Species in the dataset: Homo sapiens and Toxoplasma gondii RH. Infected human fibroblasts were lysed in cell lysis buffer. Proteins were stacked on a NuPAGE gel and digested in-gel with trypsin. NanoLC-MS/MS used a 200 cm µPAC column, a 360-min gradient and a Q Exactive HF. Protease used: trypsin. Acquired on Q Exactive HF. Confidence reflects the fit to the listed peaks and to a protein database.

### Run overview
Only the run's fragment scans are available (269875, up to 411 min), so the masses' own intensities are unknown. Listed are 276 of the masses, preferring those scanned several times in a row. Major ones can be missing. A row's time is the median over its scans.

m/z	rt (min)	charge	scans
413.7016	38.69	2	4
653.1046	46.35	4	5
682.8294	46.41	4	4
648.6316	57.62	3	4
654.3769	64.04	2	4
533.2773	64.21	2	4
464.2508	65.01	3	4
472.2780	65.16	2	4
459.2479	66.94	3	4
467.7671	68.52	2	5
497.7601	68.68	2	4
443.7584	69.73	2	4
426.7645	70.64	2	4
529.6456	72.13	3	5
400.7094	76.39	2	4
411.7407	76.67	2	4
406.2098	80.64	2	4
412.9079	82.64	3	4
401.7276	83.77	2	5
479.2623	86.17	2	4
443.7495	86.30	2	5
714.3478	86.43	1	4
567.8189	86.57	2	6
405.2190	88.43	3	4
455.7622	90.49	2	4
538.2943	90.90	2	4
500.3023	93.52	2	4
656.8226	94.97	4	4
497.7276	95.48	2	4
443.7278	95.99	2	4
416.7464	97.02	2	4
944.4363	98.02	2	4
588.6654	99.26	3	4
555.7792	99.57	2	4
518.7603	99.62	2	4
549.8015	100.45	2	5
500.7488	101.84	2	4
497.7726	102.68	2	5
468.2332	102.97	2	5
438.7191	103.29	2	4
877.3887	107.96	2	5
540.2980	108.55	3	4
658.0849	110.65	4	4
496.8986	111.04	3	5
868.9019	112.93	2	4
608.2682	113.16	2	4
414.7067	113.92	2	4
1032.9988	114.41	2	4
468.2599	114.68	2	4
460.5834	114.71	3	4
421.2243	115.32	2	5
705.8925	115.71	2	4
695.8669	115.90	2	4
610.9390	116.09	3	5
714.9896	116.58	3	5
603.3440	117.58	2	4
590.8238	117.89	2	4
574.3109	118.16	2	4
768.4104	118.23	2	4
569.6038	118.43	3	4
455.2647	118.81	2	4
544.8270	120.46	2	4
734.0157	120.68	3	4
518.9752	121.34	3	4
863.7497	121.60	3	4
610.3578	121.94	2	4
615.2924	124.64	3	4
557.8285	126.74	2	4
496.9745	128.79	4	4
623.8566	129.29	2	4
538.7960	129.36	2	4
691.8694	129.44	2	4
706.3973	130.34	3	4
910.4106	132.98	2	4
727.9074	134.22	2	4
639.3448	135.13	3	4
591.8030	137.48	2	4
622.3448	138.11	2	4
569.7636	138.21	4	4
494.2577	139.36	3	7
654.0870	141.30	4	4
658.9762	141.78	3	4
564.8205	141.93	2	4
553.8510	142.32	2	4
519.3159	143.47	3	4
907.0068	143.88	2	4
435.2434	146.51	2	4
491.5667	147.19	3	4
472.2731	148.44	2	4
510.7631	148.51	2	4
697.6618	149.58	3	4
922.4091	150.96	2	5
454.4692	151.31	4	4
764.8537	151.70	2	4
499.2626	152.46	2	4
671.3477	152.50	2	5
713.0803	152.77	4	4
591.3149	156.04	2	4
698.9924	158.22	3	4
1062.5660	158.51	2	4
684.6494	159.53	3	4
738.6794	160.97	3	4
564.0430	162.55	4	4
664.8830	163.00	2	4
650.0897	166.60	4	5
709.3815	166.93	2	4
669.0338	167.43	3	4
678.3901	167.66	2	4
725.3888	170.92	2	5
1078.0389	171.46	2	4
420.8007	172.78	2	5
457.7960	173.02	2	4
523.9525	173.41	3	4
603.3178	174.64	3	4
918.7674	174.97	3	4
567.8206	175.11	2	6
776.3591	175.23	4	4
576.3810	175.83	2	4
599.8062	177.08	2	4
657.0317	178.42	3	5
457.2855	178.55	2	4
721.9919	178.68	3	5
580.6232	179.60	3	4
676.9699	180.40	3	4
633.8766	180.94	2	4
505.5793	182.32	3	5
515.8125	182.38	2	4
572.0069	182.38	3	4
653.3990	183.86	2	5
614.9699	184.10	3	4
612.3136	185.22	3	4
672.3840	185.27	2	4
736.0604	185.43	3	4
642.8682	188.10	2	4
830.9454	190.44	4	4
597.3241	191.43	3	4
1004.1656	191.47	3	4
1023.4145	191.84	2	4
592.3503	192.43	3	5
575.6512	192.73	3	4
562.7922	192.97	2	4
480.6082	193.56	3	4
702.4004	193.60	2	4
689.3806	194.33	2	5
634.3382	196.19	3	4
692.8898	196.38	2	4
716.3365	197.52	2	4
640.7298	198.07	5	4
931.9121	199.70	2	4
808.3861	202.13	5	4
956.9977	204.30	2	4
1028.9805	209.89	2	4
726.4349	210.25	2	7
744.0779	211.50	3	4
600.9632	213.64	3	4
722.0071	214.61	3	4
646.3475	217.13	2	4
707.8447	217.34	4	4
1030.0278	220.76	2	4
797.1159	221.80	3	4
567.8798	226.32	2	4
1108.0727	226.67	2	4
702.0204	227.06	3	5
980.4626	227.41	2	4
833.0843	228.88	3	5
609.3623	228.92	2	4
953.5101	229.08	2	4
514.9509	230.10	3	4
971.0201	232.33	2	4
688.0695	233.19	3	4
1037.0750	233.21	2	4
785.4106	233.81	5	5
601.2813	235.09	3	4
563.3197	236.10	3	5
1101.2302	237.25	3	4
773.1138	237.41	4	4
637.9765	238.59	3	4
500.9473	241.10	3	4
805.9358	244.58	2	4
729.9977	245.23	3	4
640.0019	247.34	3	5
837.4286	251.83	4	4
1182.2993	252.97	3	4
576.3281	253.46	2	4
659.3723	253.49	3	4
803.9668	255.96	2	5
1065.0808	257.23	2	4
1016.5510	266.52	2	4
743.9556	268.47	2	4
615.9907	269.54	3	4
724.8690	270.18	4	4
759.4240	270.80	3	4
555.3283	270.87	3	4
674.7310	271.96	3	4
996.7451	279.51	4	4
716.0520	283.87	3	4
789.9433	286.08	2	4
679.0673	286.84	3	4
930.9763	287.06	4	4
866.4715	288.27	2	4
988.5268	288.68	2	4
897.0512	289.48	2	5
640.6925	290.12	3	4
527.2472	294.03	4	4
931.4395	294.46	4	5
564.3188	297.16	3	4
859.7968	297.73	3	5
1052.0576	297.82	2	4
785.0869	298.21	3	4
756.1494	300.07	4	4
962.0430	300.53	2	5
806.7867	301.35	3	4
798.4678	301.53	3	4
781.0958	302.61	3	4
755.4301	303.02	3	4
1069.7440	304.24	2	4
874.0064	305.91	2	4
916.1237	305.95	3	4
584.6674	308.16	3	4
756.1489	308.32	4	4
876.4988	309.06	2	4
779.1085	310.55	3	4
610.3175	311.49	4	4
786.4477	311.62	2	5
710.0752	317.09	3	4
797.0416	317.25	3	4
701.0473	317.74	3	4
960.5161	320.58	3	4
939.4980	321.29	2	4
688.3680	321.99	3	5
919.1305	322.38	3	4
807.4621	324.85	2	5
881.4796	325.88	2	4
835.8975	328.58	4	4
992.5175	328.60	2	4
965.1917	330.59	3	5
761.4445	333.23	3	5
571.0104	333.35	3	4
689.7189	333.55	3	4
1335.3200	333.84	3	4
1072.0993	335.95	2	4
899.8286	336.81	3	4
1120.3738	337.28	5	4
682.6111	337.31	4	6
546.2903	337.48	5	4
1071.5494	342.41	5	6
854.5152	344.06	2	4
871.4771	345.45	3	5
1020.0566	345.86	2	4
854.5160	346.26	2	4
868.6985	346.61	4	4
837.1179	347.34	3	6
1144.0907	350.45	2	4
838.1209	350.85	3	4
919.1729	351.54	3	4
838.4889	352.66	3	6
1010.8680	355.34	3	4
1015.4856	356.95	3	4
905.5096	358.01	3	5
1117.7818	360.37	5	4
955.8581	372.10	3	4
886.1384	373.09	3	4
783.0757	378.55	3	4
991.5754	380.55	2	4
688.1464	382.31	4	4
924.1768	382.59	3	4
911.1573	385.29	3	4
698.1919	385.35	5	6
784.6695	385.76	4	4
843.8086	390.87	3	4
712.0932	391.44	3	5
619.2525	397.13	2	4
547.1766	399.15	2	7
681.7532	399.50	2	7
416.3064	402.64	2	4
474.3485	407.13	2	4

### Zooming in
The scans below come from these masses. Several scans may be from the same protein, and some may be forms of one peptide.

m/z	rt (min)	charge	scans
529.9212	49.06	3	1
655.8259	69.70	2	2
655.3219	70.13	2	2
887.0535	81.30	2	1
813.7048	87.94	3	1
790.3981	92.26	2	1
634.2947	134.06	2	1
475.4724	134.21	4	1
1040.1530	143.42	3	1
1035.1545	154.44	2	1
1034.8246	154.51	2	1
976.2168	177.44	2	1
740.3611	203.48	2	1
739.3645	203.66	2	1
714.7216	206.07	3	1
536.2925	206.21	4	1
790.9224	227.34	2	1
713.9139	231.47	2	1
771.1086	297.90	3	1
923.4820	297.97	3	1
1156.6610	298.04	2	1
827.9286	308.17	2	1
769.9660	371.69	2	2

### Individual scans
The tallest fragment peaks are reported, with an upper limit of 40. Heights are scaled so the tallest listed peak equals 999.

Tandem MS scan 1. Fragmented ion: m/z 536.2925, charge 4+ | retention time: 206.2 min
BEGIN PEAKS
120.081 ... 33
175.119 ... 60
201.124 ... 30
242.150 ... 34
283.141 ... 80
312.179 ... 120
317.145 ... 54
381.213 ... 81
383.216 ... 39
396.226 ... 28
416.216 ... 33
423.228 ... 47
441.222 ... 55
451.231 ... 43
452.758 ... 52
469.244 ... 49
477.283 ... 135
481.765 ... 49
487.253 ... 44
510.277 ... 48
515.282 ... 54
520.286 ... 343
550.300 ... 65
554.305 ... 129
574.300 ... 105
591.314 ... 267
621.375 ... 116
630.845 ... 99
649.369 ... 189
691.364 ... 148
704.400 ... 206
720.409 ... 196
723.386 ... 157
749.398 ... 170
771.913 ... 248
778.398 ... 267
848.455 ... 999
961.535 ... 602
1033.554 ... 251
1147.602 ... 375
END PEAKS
Matched peaks: [(175.119, "y1"), (312.179, "y2"), (441.222, "y3"), (554.305, "y4"), (691.364, "y5"), (778.398, "y6"), (481.765, "y8 2+"), (1033.554, "y9"), (1147.602, "y10"), (574.300, "y10 2+"), (630.845, "y11 2+"), (723.386, "y13 2+"), (771.913, "y14 2+"), (317.145, "b4"), (416.216, "b5"), (487.253, "b6"), (469.244, "b6-H2O"), (242.150, "int AAV"), (283.141, "int PGQ"), (396.226, "int LPGQ")]
Ranking:
  SSAAVALPGQLNALASHLEHR, near certain, 99%
Protein: 1,4-alpha-glucan branching enzyme (TGRH88_021210, Q1JSE3, Toxoplasma gondii)

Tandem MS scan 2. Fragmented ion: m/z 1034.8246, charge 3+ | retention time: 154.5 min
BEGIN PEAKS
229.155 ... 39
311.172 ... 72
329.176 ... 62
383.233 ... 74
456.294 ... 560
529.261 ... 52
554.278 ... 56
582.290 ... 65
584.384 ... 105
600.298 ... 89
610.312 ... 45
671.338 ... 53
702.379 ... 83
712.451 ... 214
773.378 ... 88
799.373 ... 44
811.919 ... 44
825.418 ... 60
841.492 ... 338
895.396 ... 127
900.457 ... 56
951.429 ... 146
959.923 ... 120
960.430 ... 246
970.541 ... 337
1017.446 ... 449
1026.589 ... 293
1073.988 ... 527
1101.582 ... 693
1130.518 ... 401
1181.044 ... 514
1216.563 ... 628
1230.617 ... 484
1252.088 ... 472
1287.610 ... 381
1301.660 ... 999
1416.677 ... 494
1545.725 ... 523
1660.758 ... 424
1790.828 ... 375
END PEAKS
Matched peaks: [(456.294, "y4"), (584.384, "y5"), (712.451, "y6"), (841.492, "y7"), (970.541, "y8"), (1101.582, "y9"), (1230.617, "y10"), (1301.660, "y11"), (1416.677, "y12"), (1545.725, "y13"), (773.378, "y13 2+"), (1660.758, "y14"), (895.396, "y15 2+"), (959.923, "y16 2+"), (1017.446, "y17 2+"), (1073.988, "y18 2+"), (1130.518, "y19 2+"), (1181.044, "y20 2+"), (1216.563, "y21 2+"), (1252.088, "y22 2+"), (1287.610, "y23 2+"), (329.176, "b3"), (529.261, "b5"), (600.298, "b6"), (671.338, "b7"), (311.172, "b3-H2O"), (582.290, "b6-H2O"), (825.418, "b9-H2O"), (960.430, "y16 2+ 13C")]
Ranking:
  VTQAEAAATLLDEEDEDAEMEEQKPALR, near certain, 99%
Protein: Ribosomal protein RPL24e (TGRH88_029530, A0A7J6K9T7, Toxoplasma gondii)

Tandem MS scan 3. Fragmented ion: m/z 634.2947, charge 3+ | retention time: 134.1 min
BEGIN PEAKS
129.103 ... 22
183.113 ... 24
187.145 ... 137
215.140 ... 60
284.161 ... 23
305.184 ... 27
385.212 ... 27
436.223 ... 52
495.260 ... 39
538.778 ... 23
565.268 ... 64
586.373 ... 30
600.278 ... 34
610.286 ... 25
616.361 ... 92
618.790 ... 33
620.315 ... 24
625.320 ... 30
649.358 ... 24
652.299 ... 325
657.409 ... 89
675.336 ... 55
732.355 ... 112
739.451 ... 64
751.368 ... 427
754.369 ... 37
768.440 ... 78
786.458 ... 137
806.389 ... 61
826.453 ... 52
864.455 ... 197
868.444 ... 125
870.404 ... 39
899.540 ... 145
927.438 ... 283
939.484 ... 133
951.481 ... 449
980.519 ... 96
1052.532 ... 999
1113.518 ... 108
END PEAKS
Matched peaks: [(616.361, "y5"), (868.444, "y7"), (939.484, "y8"), (538.778, "y9 2+"), (618.790, "y10 2+"), (675.336, "y11 2+"), (806.389, "y13 2+"), (610.286, "y10-NH3 2+")]
Ranking:
  GETFDIC[Carbamidomethyl]HAHDWLAAR at M+2, very likely, 90%
Protein: 1,4-alpha-glucan branching enzyme (TGRH88_021210, Q1JSE3, Toxoplasma gondii)

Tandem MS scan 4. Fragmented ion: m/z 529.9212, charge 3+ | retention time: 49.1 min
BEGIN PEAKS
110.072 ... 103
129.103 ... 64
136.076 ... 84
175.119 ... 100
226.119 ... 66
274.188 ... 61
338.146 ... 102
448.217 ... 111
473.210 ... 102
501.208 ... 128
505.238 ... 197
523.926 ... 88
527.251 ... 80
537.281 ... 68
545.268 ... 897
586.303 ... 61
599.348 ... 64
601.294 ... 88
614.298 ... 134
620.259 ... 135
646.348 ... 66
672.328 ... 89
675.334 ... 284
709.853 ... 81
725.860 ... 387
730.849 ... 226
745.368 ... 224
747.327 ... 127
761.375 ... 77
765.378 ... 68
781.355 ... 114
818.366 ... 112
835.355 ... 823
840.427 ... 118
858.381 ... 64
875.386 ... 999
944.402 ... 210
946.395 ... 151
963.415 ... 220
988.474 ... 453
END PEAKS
Matched peaks: [(175.119, "y1"), (448.217, "y4"), (545.268, "y5"), (747.327, "y7"), (818.366, "y8"), (875.386, "y9"), (988.474, "y10"), (338.146, "int EAH"), (501.208, "int YEAH"), (110.072, "immonium H"), (136.076, "immonium Y")]
Ranking:
  VYEAHIGASDPSGER, near certain, 99%
Protein: 1,4-alpha-glucan branching enzyme (TGRH88_021210, Q1JSE3, Toxoplasma gondii)

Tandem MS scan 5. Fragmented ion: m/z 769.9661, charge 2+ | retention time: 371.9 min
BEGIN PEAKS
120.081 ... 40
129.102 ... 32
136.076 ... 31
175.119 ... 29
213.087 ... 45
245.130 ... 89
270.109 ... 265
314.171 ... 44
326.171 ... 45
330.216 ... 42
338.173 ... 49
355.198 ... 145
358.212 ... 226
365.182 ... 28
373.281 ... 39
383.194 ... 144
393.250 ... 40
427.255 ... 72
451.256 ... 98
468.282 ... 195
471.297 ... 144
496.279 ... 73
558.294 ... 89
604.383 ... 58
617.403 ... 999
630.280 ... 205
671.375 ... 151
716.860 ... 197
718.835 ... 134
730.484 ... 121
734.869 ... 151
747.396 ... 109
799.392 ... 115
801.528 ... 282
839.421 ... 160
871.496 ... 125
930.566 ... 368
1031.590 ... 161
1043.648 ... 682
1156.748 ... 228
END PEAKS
Matched peaks: [(373.281, "y3"), (617.403, "y5"), (730.484, "y6"), (801.528, "y7"), (930.566, "y8"), (1043.648, "y9"), (1156.748, "y10"), (270.109, "b3"), (383.194, "b4"), (496.279, "b5"), (129.102, "y1-H2O"), (365.182, "b4-H2O"), (355.198, "a4"), (468.282, "a5"), (213.087, "int PD"), (245.130, "int PF"), (314.171, "int LEA"), (326.171, "int PDL"), (358.212, "int IPF"), (427.255, "int LLEA"), (471.297, "int IPFI"), (120.081, "immonium F")]
Ranking:
  GPDLLLEAIPFILK, near certain, 99%
Protein: 1,4-alpha-glucan branching enzyme (TGRH88_021210, Q1JSE3, Toxoplasma gondii)

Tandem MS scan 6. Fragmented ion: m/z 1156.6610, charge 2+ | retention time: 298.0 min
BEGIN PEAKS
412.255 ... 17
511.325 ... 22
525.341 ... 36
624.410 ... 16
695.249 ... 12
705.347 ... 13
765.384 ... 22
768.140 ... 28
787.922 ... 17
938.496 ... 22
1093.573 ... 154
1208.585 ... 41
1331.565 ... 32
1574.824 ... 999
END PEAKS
Matched peaks: [(765.384, "y6"), (1093.573, "y10"), (1208.585, "y11"), (1574.824, "y15"), (787.922, "y15 2+"), (511.325, "b6"), (624.410, "b7")]
Ranking:
  VLVAGALLPGVLDGTAVYVQEAR at M+1, very likely, 90%
Protein: 1,4-alpha-glucan branching enzyme (TGRH88_021210, Q1JSE3, Toxoplasma gondii)

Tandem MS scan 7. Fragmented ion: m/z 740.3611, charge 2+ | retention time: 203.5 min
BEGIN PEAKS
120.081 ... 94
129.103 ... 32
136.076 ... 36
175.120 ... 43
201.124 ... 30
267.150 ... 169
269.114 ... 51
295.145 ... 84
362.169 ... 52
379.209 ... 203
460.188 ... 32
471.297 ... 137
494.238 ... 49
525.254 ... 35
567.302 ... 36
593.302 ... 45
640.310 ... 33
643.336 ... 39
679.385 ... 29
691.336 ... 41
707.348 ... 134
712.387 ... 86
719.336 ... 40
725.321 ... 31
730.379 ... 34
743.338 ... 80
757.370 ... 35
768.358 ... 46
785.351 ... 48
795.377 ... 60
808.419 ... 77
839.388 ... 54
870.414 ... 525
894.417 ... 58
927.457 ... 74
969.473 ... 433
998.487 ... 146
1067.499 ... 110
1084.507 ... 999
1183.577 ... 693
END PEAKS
Matched peaks: [(175.120, "y1"), (379.209, "y3"), (494.238, "y4"), (593.302, "y5"), (707.348, "y6"), (870.414, "y7"), (969.473, "y8"), (1084.507, "y9"), (1183.577, "y10"), (295.145, "b2"), (267.150, "a2"), (362.169, "int FVD"), (120.081, "immonium F"), (136.076, "immonium Y")]
Ranking:
  FFVDVYNVDGFR at M+2, near certain, 99%
Protein: 1,4-alpha-glucan branching enzyme (TGRH88_021210, Q1JSE3, Toxoplasma gondii)

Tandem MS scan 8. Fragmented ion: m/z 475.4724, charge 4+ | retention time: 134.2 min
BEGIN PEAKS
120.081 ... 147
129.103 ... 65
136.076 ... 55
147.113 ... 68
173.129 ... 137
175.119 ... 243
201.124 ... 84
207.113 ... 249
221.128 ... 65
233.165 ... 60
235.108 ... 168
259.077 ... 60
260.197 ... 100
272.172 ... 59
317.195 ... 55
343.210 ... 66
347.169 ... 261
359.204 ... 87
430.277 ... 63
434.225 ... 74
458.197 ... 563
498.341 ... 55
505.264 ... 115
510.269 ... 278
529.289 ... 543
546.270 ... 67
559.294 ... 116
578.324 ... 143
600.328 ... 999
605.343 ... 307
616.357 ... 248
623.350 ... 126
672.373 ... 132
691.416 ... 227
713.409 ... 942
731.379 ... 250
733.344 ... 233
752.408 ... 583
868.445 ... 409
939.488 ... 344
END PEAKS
Matched peaks: [(175.119, "y1"), (317.195, "y3"), (430.277, "y4"), (616.357, "y5"), (731.379, "y6"), (868.445, "y7"), (939.488, "y8"), (120.081, "immonium F")]
Ranking:
  GETFDIC[Carbamidomethyl]HAHDWLAAR, very likely, 90%
Protein: 1,4-alpha-glucan branching enzyme (TGRH88_021210, Q1JSE3, Toxoplasma gondii)
Likely also present: SFLAWAPR (2+), giving b2 235.108, y2 272.172, y3 343.210, y4 529.289, y5 600.328, y6 713.409

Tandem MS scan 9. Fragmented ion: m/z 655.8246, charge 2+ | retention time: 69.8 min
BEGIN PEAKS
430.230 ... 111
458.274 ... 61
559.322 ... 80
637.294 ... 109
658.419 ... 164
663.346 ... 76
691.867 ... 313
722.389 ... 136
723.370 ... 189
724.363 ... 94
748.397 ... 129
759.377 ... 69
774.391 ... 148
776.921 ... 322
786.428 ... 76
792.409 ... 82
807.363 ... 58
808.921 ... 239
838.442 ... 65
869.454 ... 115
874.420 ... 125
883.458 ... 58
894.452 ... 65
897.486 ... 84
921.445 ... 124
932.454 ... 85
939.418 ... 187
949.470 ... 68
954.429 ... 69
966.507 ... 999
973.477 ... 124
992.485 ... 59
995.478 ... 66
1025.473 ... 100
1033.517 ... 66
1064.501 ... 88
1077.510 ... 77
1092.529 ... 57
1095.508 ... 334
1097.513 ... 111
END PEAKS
Matched peaks: [(458.274, "y4"), (559.322, "y5"), (722.389, "y6"), (869.454, "y7"), (966.507, "y8")]
Ranking:
  DTQPFYTPSVR, very likely, 90%

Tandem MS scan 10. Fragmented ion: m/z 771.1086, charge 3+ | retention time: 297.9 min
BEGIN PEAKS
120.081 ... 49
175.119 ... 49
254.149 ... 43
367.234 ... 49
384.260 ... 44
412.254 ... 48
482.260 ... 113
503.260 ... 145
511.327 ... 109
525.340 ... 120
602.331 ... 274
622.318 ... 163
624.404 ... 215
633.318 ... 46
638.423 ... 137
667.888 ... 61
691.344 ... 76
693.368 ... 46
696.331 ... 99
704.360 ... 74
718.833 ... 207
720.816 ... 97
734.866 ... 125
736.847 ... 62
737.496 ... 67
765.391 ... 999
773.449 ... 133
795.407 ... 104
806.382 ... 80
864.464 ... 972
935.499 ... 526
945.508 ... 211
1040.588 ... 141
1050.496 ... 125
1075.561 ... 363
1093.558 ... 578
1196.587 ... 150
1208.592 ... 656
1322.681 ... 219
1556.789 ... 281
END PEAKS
Matched peaks: [(175.119, "y1"), (503.260, "y4"), (602.331, "y5"), (765.391, "y6"), (864.464, "y7"), (935.499, "y8"), (1093.558, "y10"), (1208.592, "y11"), (511.327, "b6"), (624.404, "b7"), (737.496, "b8"), (1075.561, "y10-H2O"), (254.149, "int PGV"), (367.234, "int LPGV"), (482.260, "int PGVLD")]
Ranking:
  VLVAGALLPGVLDGTAVYVQEAR, near certain, 99%
Protein: 1,4-alpha-glucan branching enzyme (TGRH88_021210, Q1JSE3, Toxoplasma gondii)

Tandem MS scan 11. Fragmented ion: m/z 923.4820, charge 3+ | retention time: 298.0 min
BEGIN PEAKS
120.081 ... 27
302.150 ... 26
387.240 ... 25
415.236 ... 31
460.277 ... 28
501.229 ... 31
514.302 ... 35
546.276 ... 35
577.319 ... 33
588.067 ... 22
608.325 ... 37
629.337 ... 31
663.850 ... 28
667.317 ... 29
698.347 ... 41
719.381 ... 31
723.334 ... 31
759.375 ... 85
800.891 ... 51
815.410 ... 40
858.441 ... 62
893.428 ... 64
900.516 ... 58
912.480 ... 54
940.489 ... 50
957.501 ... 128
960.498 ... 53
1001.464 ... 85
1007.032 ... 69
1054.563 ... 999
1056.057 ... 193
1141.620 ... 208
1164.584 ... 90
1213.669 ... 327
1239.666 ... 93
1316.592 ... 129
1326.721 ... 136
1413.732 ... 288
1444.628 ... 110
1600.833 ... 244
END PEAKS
Matched peaks: [(759.375, "y8"), (858.441, "y9"), (957.501, "y10"), (1054.563, "y11"), (1239.666, "y13"), (1326.721, "y14"), (663.850, "y14 2+"), (1413.732, "y15"), (1056.057, "y21 2+"), (940.489, "y10-NH3"), (120.081, "immonium F")]
Ranking:
  NEPFGIVVLEAWSSGKPVVATNSGGPR, very likely, 90%
Protein: 1,4-alpha-glucan branching enzyme (TGRH88_021210, Q1JSE3, Toxoplasma gondii)

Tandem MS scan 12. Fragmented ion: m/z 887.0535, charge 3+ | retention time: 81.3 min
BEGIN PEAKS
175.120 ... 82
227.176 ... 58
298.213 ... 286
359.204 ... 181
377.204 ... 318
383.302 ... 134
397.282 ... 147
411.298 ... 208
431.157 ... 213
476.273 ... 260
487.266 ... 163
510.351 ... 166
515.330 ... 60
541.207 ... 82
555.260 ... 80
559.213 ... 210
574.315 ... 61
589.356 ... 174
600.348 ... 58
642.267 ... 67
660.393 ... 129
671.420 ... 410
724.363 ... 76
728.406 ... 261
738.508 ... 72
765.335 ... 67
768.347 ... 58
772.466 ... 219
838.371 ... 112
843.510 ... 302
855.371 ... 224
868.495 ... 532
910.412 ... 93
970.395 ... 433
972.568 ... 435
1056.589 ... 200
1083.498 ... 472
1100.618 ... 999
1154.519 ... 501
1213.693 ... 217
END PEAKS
Matched peaks: [(555.260, "y4"), (855.371, "y7"), (970.395, "y8"), (1154.519, "y10")]
Ranking:
  QTEEEEKEDEASVALDNADFC[Carbamidomethyl]TK at M+1, toss-up, 60%
Protein: 1,4-alpha-glucan branching enzyme (TGRH88_021210, Q1JSE3, Toxoplasma gondii), if the peptide is right

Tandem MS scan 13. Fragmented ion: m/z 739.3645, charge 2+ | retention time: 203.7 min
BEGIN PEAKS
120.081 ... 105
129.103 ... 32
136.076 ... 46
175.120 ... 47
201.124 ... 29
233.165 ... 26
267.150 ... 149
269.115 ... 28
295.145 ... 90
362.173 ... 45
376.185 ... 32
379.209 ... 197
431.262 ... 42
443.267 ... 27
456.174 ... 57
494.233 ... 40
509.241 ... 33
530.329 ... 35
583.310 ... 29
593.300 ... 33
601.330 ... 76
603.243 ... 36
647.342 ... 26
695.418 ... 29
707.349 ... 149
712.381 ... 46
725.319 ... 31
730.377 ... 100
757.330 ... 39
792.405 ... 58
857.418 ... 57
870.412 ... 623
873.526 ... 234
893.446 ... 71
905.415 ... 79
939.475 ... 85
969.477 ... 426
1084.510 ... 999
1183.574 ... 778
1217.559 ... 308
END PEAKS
Matched peaks: [(175.120, "y1"), (379.209, "y3"), (494.233, "y4"), (593.300, "y5"), (707.349, "y6"), (870.412, "y7"), (969.477, "y8"), (1084.510, "y9"), (1183.574, "y10"), (295.145, "b2"), (509.241, "b4"), (267.150, "a2"), (362.173, "int FVD"), (120.081, "immonium F"), (136.076, "immonium Y")]
Ranking:
  FFVDVYNVDGFR, near certain, 99%
Protein: 1,4-alpha-glucan branching enzyme (TGRH88_021210, Q1JSE3, Toxoplasma gondii)
Likely also present: DPENFPFVVLGNK (2+), giving y4 431.262, b4 456.174, y5 530.329, b5 603.243, y8 873.526

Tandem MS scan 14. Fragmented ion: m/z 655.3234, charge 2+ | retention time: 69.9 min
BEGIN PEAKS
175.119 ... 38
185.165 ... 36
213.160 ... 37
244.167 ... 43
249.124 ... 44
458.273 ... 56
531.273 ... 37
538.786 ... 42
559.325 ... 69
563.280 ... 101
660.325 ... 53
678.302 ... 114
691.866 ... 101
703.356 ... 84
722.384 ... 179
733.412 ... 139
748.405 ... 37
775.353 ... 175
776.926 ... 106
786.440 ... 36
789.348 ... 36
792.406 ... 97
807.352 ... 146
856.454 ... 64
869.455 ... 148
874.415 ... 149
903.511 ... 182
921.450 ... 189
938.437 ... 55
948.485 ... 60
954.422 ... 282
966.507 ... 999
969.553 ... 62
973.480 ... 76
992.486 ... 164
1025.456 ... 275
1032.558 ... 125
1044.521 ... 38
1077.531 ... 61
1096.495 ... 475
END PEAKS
Matched peaks: [(175.119, "y1"), (563.280, "y5"), (678.302, "y6"), (807.352, "y7"), (954.422, "y8"), (1025.456, "y9"), (1096.495, "y10"), (213.160, "b2"), (185.165, "a2")]
Ranking:
  VLAAFEDADTTR at M+1, very likely, 90%
Protein: 1,4-alpha-glucan branching enzyme (TGRH88_021210, Q1JSE3, Toxoplasma gondii)

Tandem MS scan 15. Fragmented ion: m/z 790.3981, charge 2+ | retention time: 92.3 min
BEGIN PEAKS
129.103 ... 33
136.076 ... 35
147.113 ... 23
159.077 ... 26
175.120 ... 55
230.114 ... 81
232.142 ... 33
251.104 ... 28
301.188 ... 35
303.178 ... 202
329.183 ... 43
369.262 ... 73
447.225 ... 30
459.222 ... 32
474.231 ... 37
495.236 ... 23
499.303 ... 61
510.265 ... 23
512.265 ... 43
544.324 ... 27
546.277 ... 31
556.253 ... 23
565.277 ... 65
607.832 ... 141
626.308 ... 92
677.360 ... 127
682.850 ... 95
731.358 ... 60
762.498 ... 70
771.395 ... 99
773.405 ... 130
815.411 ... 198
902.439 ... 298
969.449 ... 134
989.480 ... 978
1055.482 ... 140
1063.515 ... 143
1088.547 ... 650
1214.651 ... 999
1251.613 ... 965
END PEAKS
Matched peaks: [(175.120, "y1"), (303.178, "y2"), (565.277, "y4"), (815.411, "y6"), (989.480, "y8"), (495.236, "y8 2+"), (1088.547, "y9"), (1251.613, "y10"), (626.308, "y10 2+"), (159.077, "b2"), (230.114, "b3"), (329.183, "b4"), (902.439, "b9"), (731.358, "y13-NH3 2+"), (474.231, "b5-H2O"), (301.188, "a4"), (136.076, "immonium Y")]
Ranking:
  TGAVYVSSHLFDQR, near certain, 99%
Protein: 1,4-alpha-glucan branching enzyme (TGRH88_021210, Q1JSE3, Toxoplasma gondii)

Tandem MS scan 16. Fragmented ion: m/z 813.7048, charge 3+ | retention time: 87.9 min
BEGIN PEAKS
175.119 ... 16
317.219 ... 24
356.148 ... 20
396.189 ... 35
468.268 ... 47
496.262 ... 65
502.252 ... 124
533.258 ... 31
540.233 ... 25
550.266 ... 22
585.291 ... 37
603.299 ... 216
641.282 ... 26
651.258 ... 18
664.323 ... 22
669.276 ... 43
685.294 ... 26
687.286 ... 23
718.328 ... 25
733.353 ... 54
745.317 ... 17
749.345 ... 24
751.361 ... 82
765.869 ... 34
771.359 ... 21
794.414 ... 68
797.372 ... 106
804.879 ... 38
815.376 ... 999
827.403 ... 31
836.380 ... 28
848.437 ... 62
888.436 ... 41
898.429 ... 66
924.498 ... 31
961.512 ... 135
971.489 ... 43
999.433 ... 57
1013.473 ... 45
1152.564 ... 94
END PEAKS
Matched peaks: [(533.258, "y5"), (751.361, "y7"), (898.429, "y8"), (1013.473, "y9"), (924.498, "b9"), (733.353, "y7-H2O")]
Ranking:
  TAPRPSVSQEDEEDFFAGEEAK, toss-up, 60%
Protein: 1,4-alpha-glucan branching enzyme (TGRH88_021210, Q1JSE3, Toxoplasma gondii), if the peptide is right

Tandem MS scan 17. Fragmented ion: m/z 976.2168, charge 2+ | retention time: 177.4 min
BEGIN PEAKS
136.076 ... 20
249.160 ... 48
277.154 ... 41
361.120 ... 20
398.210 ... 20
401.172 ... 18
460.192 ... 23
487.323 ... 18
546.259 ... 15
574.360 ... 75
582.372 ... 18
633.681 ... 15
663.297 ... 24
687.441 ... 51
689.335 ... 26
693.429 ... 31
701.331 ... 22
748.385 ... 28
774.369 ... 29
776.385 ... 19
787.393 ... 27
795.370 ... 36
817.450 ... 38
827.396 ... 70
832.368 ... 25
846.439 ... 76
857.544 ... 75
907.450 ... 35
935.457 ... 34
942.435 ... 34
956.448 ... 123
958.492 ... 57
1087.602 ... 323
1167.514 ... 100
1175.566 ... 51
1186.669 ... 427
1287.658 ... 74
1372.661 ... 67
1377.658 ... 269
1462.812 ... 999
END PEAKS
Matched peaks: no ion series assigned
Ranking: no confident match

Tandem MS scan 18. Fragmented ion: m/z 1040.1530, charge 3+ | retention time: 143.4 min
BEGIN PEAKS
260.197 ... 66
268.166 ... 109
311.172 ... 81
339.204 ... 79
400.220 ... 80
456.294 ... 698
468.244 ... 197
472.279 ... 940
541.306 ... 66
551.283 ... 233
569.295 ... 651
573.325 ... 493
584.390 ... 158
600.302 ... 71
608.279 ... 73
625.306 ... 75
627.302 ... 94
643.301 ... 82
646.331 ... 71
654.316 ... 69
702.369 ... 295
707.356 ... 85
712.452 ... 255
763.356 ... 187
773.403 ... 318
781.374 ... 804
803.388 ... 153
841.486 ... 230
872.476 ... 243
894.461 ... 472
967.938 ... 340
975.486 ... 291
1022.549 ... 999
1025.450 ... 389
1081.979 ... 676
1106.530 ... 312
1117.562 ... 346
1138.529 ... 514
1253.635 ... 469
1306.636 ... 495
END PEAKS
Compared with scan 2, the neutral mass is about 15.99 Da heavier. Recurring here: that scan's b6, y4, y5, y6 and y7. Moved by the same mass, divided by the ion's charge: that scan's y9 to 1117.562, y13 2+ to 781.374, y17 2+ to 1025.450, y18 2+ to 1081.979, y19 2+ to 1138.529.
Matched peaks: [(456.294, "y4"), (584.390, "y5"), (712.452, "y6"), (841.486, "y7"), (1117.562, "y9"), (781.374, "y13 2+"), (967.938, "y16 2+"), (1025.450, "y17 2+"), (1081.979, "y18 2+"), (1138.529, "y19 2+"), (400.220, "b4"), (600.302, "b6"), (1106.530, "y19-CH4SO 2+"), (311.172, "b3-H2O"), (654.316, "b7-NH3")]
Ranking:
  VTQAEAAATLLDEEDEDAEM[Oxidation]EEQKPALR, very likely, 90%
Protein: Ribosomal protein RPL24e (TGRH88_029530, A0A7J6K9T7, Toxoplasma gondii)

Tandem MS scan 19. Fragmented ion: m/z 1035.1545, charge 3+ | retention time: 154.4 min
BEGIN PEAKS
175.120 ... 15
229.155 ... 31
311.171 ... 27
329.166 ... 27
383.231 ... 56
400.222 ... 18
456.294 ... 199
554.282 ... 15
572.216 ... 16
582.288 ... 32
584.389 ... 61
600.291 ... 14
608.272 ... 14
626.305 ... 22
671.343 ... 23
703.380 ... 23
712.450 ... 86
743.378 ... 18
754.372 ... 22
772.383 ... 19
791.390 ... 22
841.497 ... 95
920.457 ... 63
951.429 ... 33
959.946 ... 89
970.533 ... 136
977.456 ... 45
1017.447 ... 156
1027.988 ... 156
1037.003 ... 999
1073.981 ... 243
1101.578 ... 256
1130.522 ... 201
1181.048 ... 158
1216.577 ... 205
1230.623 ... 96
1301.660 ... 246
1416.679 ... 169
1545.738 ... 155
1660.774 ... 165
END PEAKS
Matched peaks: [(175.120, "y1"), (456.294, "y4"), (584.389, "y5"), (712.450, "y6"), (841.497, "y7"), (970.533, "y8"), (1101.578, "y9"), (1230.623, "y10"), (1301.660, "y11"), (1416.679, "y12"), (1545.738, "y13"), (1660.774, "y14"), (1017.447, "y17 2+"), (1073.981, "y18 2+"), (1130.522, "y19 2+"), (1181.048, "y20 2+"), (1216.577, "y21 2+"), (400.222, "b4"), (600.291, "b6"), (671.343, "b7"), (951.429, "y16-NH3 2+"), (311.171, "b3-H2O"), (582.288, "b6-H2O")]
Ranking:
  VTQAEAAATLLDEEDEDAEMEEQKPALR at M+1, near certain, 99%
Protein: Ribosomal protein RPL24e (TGRH88_029530, A0A7J6K9T7, Toxoplasma gondii)

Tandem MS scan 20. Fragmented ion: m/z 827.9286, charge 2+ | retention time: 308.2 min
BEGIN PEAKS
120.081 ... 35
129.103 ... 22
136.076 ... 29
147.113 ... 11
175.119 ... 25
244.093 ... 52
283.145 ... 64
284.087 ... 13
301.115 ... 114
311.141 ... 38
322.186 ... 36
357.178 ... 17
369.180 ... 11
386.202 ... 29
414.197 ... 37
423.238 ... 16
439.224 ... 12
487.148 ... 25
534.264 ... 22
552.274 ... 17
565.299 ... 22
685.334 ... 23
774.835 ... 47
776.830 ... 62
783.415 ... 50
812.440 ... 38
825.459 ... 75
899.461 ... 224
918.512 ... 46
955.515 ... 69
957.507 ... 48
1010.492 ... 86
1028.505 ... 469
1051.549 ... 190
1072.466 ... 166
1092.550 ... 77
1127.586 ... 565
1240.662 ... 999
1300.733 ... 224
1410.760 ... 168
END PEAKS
Matched peaks: [(175.119, "y1"), (423.238, "y3"), (552.274, "y4"), (812.440, "y6"), (899.461, "y7"), (1028.505, "y8"), (1127.586, "y9"), (1240.662, "y10"), (1410.760, "y12"), (244.093, "b2"), (301.115, "b3"), (414.197, "b4"), (534.264, "y4-H2O"), (1010.492, "y8-H2O"), (284.087, "b3-NH3"), (386.202, "a4"), (120.081, "immonium F")]
Ranking:
  DQGILVESFLEFTR at M+1, near certain, 99%
Protein: 1,4-alpha-glucan branching enzyme (TGRH88_021210, Q1JSE3, Toxoplasma gondii)

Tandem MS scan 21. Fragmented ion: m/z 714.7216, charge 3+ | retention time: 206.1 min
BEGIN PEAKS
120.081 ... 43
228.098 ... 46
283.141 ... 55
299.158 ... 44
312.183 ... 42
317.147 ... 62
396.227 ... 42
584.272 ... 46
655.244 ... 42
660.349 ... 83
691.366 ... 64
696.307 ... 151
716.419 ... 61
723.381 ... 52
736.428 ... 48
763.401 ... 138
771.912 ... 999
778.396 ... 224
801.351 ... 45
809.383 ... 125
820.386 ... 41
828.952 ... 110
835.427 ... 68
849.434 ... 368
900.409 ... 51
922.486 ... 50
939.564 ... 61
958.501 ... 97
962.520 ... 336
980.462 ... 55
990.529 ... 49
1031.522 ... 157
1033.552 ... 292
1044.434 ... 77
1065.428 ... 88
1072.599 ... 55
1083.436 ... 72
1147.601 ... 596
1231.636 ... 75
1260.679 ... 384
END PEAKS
The same neutral mass as scan 1, at another charge and at about the same time. Shared peaks include that scan's b4, y5, y6, y9, y10, y13 2+ and y14 2+.
Matched peaks: [(691.366, "y5"), (778.396, "y6"), (849.434, "y7"), (962.520, "y8"), (1033.552, "y9"), (1147.601, "y10"), (1260.679, "y11"), (723.381, "y13 2+"), (771.912, "y14 2+"), (317.147, "b4"), (763.401, "y14-NH3 2+"), (228.098, "b3-H2O"), (283.141, "int PGQ"), (396.227, "int LPGQ")]
Ranking:
  SSAAVALPGQLNALASHLEHR, near certain, 99%
Protein: 1,4-alpha-glucan branching enzyme (TGRH88_021210, Q1JSE3, Toxoplasma gondii)

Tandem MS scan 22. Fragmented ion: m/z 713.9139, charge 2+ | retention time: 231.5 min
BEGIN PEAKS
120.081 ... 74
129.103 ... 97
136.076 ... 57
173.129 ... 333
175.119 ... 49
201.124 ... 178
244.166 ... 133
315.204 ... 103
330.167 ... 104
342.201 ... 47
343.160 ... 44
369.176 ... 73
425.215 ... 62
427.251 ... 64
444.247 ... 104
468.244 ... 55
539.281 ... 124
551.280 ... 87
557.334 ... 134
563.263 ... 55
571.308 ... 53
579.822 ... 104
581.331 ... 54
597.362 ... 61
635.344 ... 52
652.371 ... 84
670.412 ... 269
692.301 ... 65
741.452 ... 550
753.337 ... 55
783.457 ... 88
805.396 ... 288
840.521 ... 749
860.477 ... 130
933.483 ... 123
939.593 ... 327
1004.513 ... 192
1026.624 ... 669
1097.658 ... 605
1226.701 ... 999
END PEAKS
Matched peaks: [(244.166, "y2"), (315.204, "y3"), (444.247, "y4"), (557.334, "y5"), (670.412, "y6"), (741.452, "y7"), (840.521, "y8"), (939.593, "y9"), (1026.624, "y10"), (1097.658, "y11"), (1226.701, "y12"), (201.124, "b2"), (330.167, "b3"), (129.103, "y1-H2O"), (173.129, "a2")]
Ranking:
  TVEASVVALLEAPK, near certain, 99%
Protein: 1,4-alpha-glucan branching enzyme (TGRH88_021210, Q1JSE3, Toxoplasma gondii)

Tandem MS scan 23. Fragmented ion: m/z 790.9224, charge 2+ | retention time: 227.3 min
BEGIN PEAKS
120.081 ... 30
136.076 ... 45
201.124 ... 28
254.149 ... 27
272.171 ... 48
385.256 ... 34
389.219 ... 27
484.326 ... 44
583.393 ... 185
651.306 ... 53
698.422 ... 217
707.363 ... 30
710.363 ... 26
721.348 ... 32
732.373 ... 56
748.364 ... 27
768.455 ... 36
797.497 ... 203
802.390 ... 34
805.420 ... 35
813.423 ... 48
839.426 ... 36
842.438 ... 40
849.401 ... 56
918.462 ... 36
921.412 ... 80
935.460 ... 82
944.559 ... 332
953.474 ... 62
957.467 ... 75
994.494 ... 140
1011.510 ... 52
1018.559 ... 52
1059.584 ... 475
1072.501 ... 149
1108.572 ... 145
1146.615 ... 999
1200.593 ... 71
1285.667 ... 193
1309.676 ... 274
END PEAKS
Matched peaks: [(272.171, "y2"), (385.256, "y3"), (484.326, "y4"), (583.393, "y5"), (698.422, "y6"), (797.497, "y7"), (944.559, "y8"), (1059.584, "y9"), (1146.615, "y10"), (1309.676, "b12"), (254.149, "b3-H2O"), (120.081, "immonium F"), (136.076, "immonium Y")]
Ranking:
  LGTYSDFVDVVLPR, near certain, 99%
Protein: 1,4-alpha-glucan branching enzyme (TGRH88_021210, Q1JSE3, Toxoplasma gondii)

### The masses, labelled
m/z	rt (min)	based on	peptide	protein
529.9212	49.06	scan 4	VYEAHIGASDPSGER	1,4-alpha-glucan branching enzyme (Q1JSE3)
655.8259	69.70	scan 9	DTQPFYTPSVR	-
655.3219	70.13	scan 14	VLAAFEDADTTR at M+1	1,4-alpha-glucan branching enzyme (Q1JSE3)
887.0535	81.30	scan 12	QTEEEEKEDEASVALDNADFC[Carbamidomethyl]TK at M+1 (uncertain)	1,4-alpha-glucan branching enzyme (Q1JSE3), if the peptide is right
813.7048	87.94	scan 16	TAPRPSVSQEDEEDFFAGEEAK (uncertain)	1,4-alpha-glucan branching enzyme (Q1JSE3), if the peptide is right
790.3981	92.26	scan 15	TGAVYVSSHLFDQR	1,4-alpha-glucan branching enzyme (Q1JSE3)
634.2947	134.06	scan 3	GETFDIC[Carbamidomethyl]HAHDWLAAR at M+2	1,4-alpha-glucan branching enzyme (Q1JSE3)
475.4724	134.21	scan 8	GETFDIC[Carbamidomethyl]HAHDWLAAR	1,4-alpha-glucan branching enzyme (Q1JSE3)
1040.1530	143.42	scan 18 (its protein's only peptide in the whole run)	VTQAEAAATLLDEEDEDAEM[Oxidation]EEQKPALR	Ribosomal protein RPL24e (A0A7J6K9T7) (rests on one peptide)
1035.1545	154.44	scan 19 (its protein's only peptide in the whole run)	VTQAEAAATLLDEEDEDAEMEEQKPALR at M+1	Ribosomal protein RPL24e (A0A7J6K9T7) (rests on one peptide)
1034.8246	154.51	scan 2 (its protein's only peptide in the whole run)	VTQAEAAATLLDEEDEDAEMEEQKPALR	Ribosomal protein RPL24e (A0A7J6K9T7) (rests on one peptide)
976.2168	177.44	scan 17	unassigned	-
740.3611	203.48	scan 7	FFVDVYNVDGFR at M+2	1,4-alpha-glucan branching enzyme (Q1JSE3)
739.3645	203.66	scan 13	FFVDVYNVDGFR	1,4-alpha-glucan branching enzyme (Q1JSE3)
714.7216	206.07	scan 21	SSAAVALPGQLNALASHLEHR	1,4-alpha-glucan branching enzyme (Q1JSE3)
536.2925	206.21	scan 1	SSAAVALPGQLNALASHLEHR	1,4-alpha-glucan branching enzyme (Q1JSE3)
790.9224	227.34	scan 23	LGTYSDFVDVVLPR	1,4-alpha-glucan branching enzyme (Q1JSE3)
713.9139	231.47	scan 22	TVEASVVALLEAPK	1,4-alpha-glucan branching enzyme (Q1JSE3)
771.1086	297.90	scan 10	VLVAGALLPGVLDGTAVYVQEAR	1,4-alpha-glucan branching enzyme (Q1JSE3)
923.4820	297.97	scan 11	NEPFGIVVLEAWSSGKPVVATNSGGPR	1,4-alpha-glucan branching enzyme (Q1JSE3)
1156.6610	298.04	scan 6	VLVAGALLPGVLDGTAVYVQEAR at M+1	1,4-alpha-glucan branching enzyme (Q1JSE3)
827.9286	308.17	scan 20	DQGILVESFLEFTR at M+1	1,4-alpha-glucan branching enzyme (Q1JSE3)
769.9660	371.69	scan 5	GPDLLLEAIPFILK	1,4-alpha-glucan branching enzyme (Q1JSE3)

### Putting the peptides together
- Scans 1, 3, 4, 5, 6, 7, 8, 10, 11, 13, 14, 15, 20, 21, 22 and 23: 12 peptides of 1,4-alpha-glucan branching enzyme (TGRH88_021210, Q1JSE3, Toxoplasma gondii). These scans cover residues 65-78, 212-232, 296-318, 416-429, 759-787, 906-917, 1039-1050, 1147-1162, 1279-1292, 1351-1377 and 1660-1673 of its 1707 residues. Scans 12 and 16 may belong here too.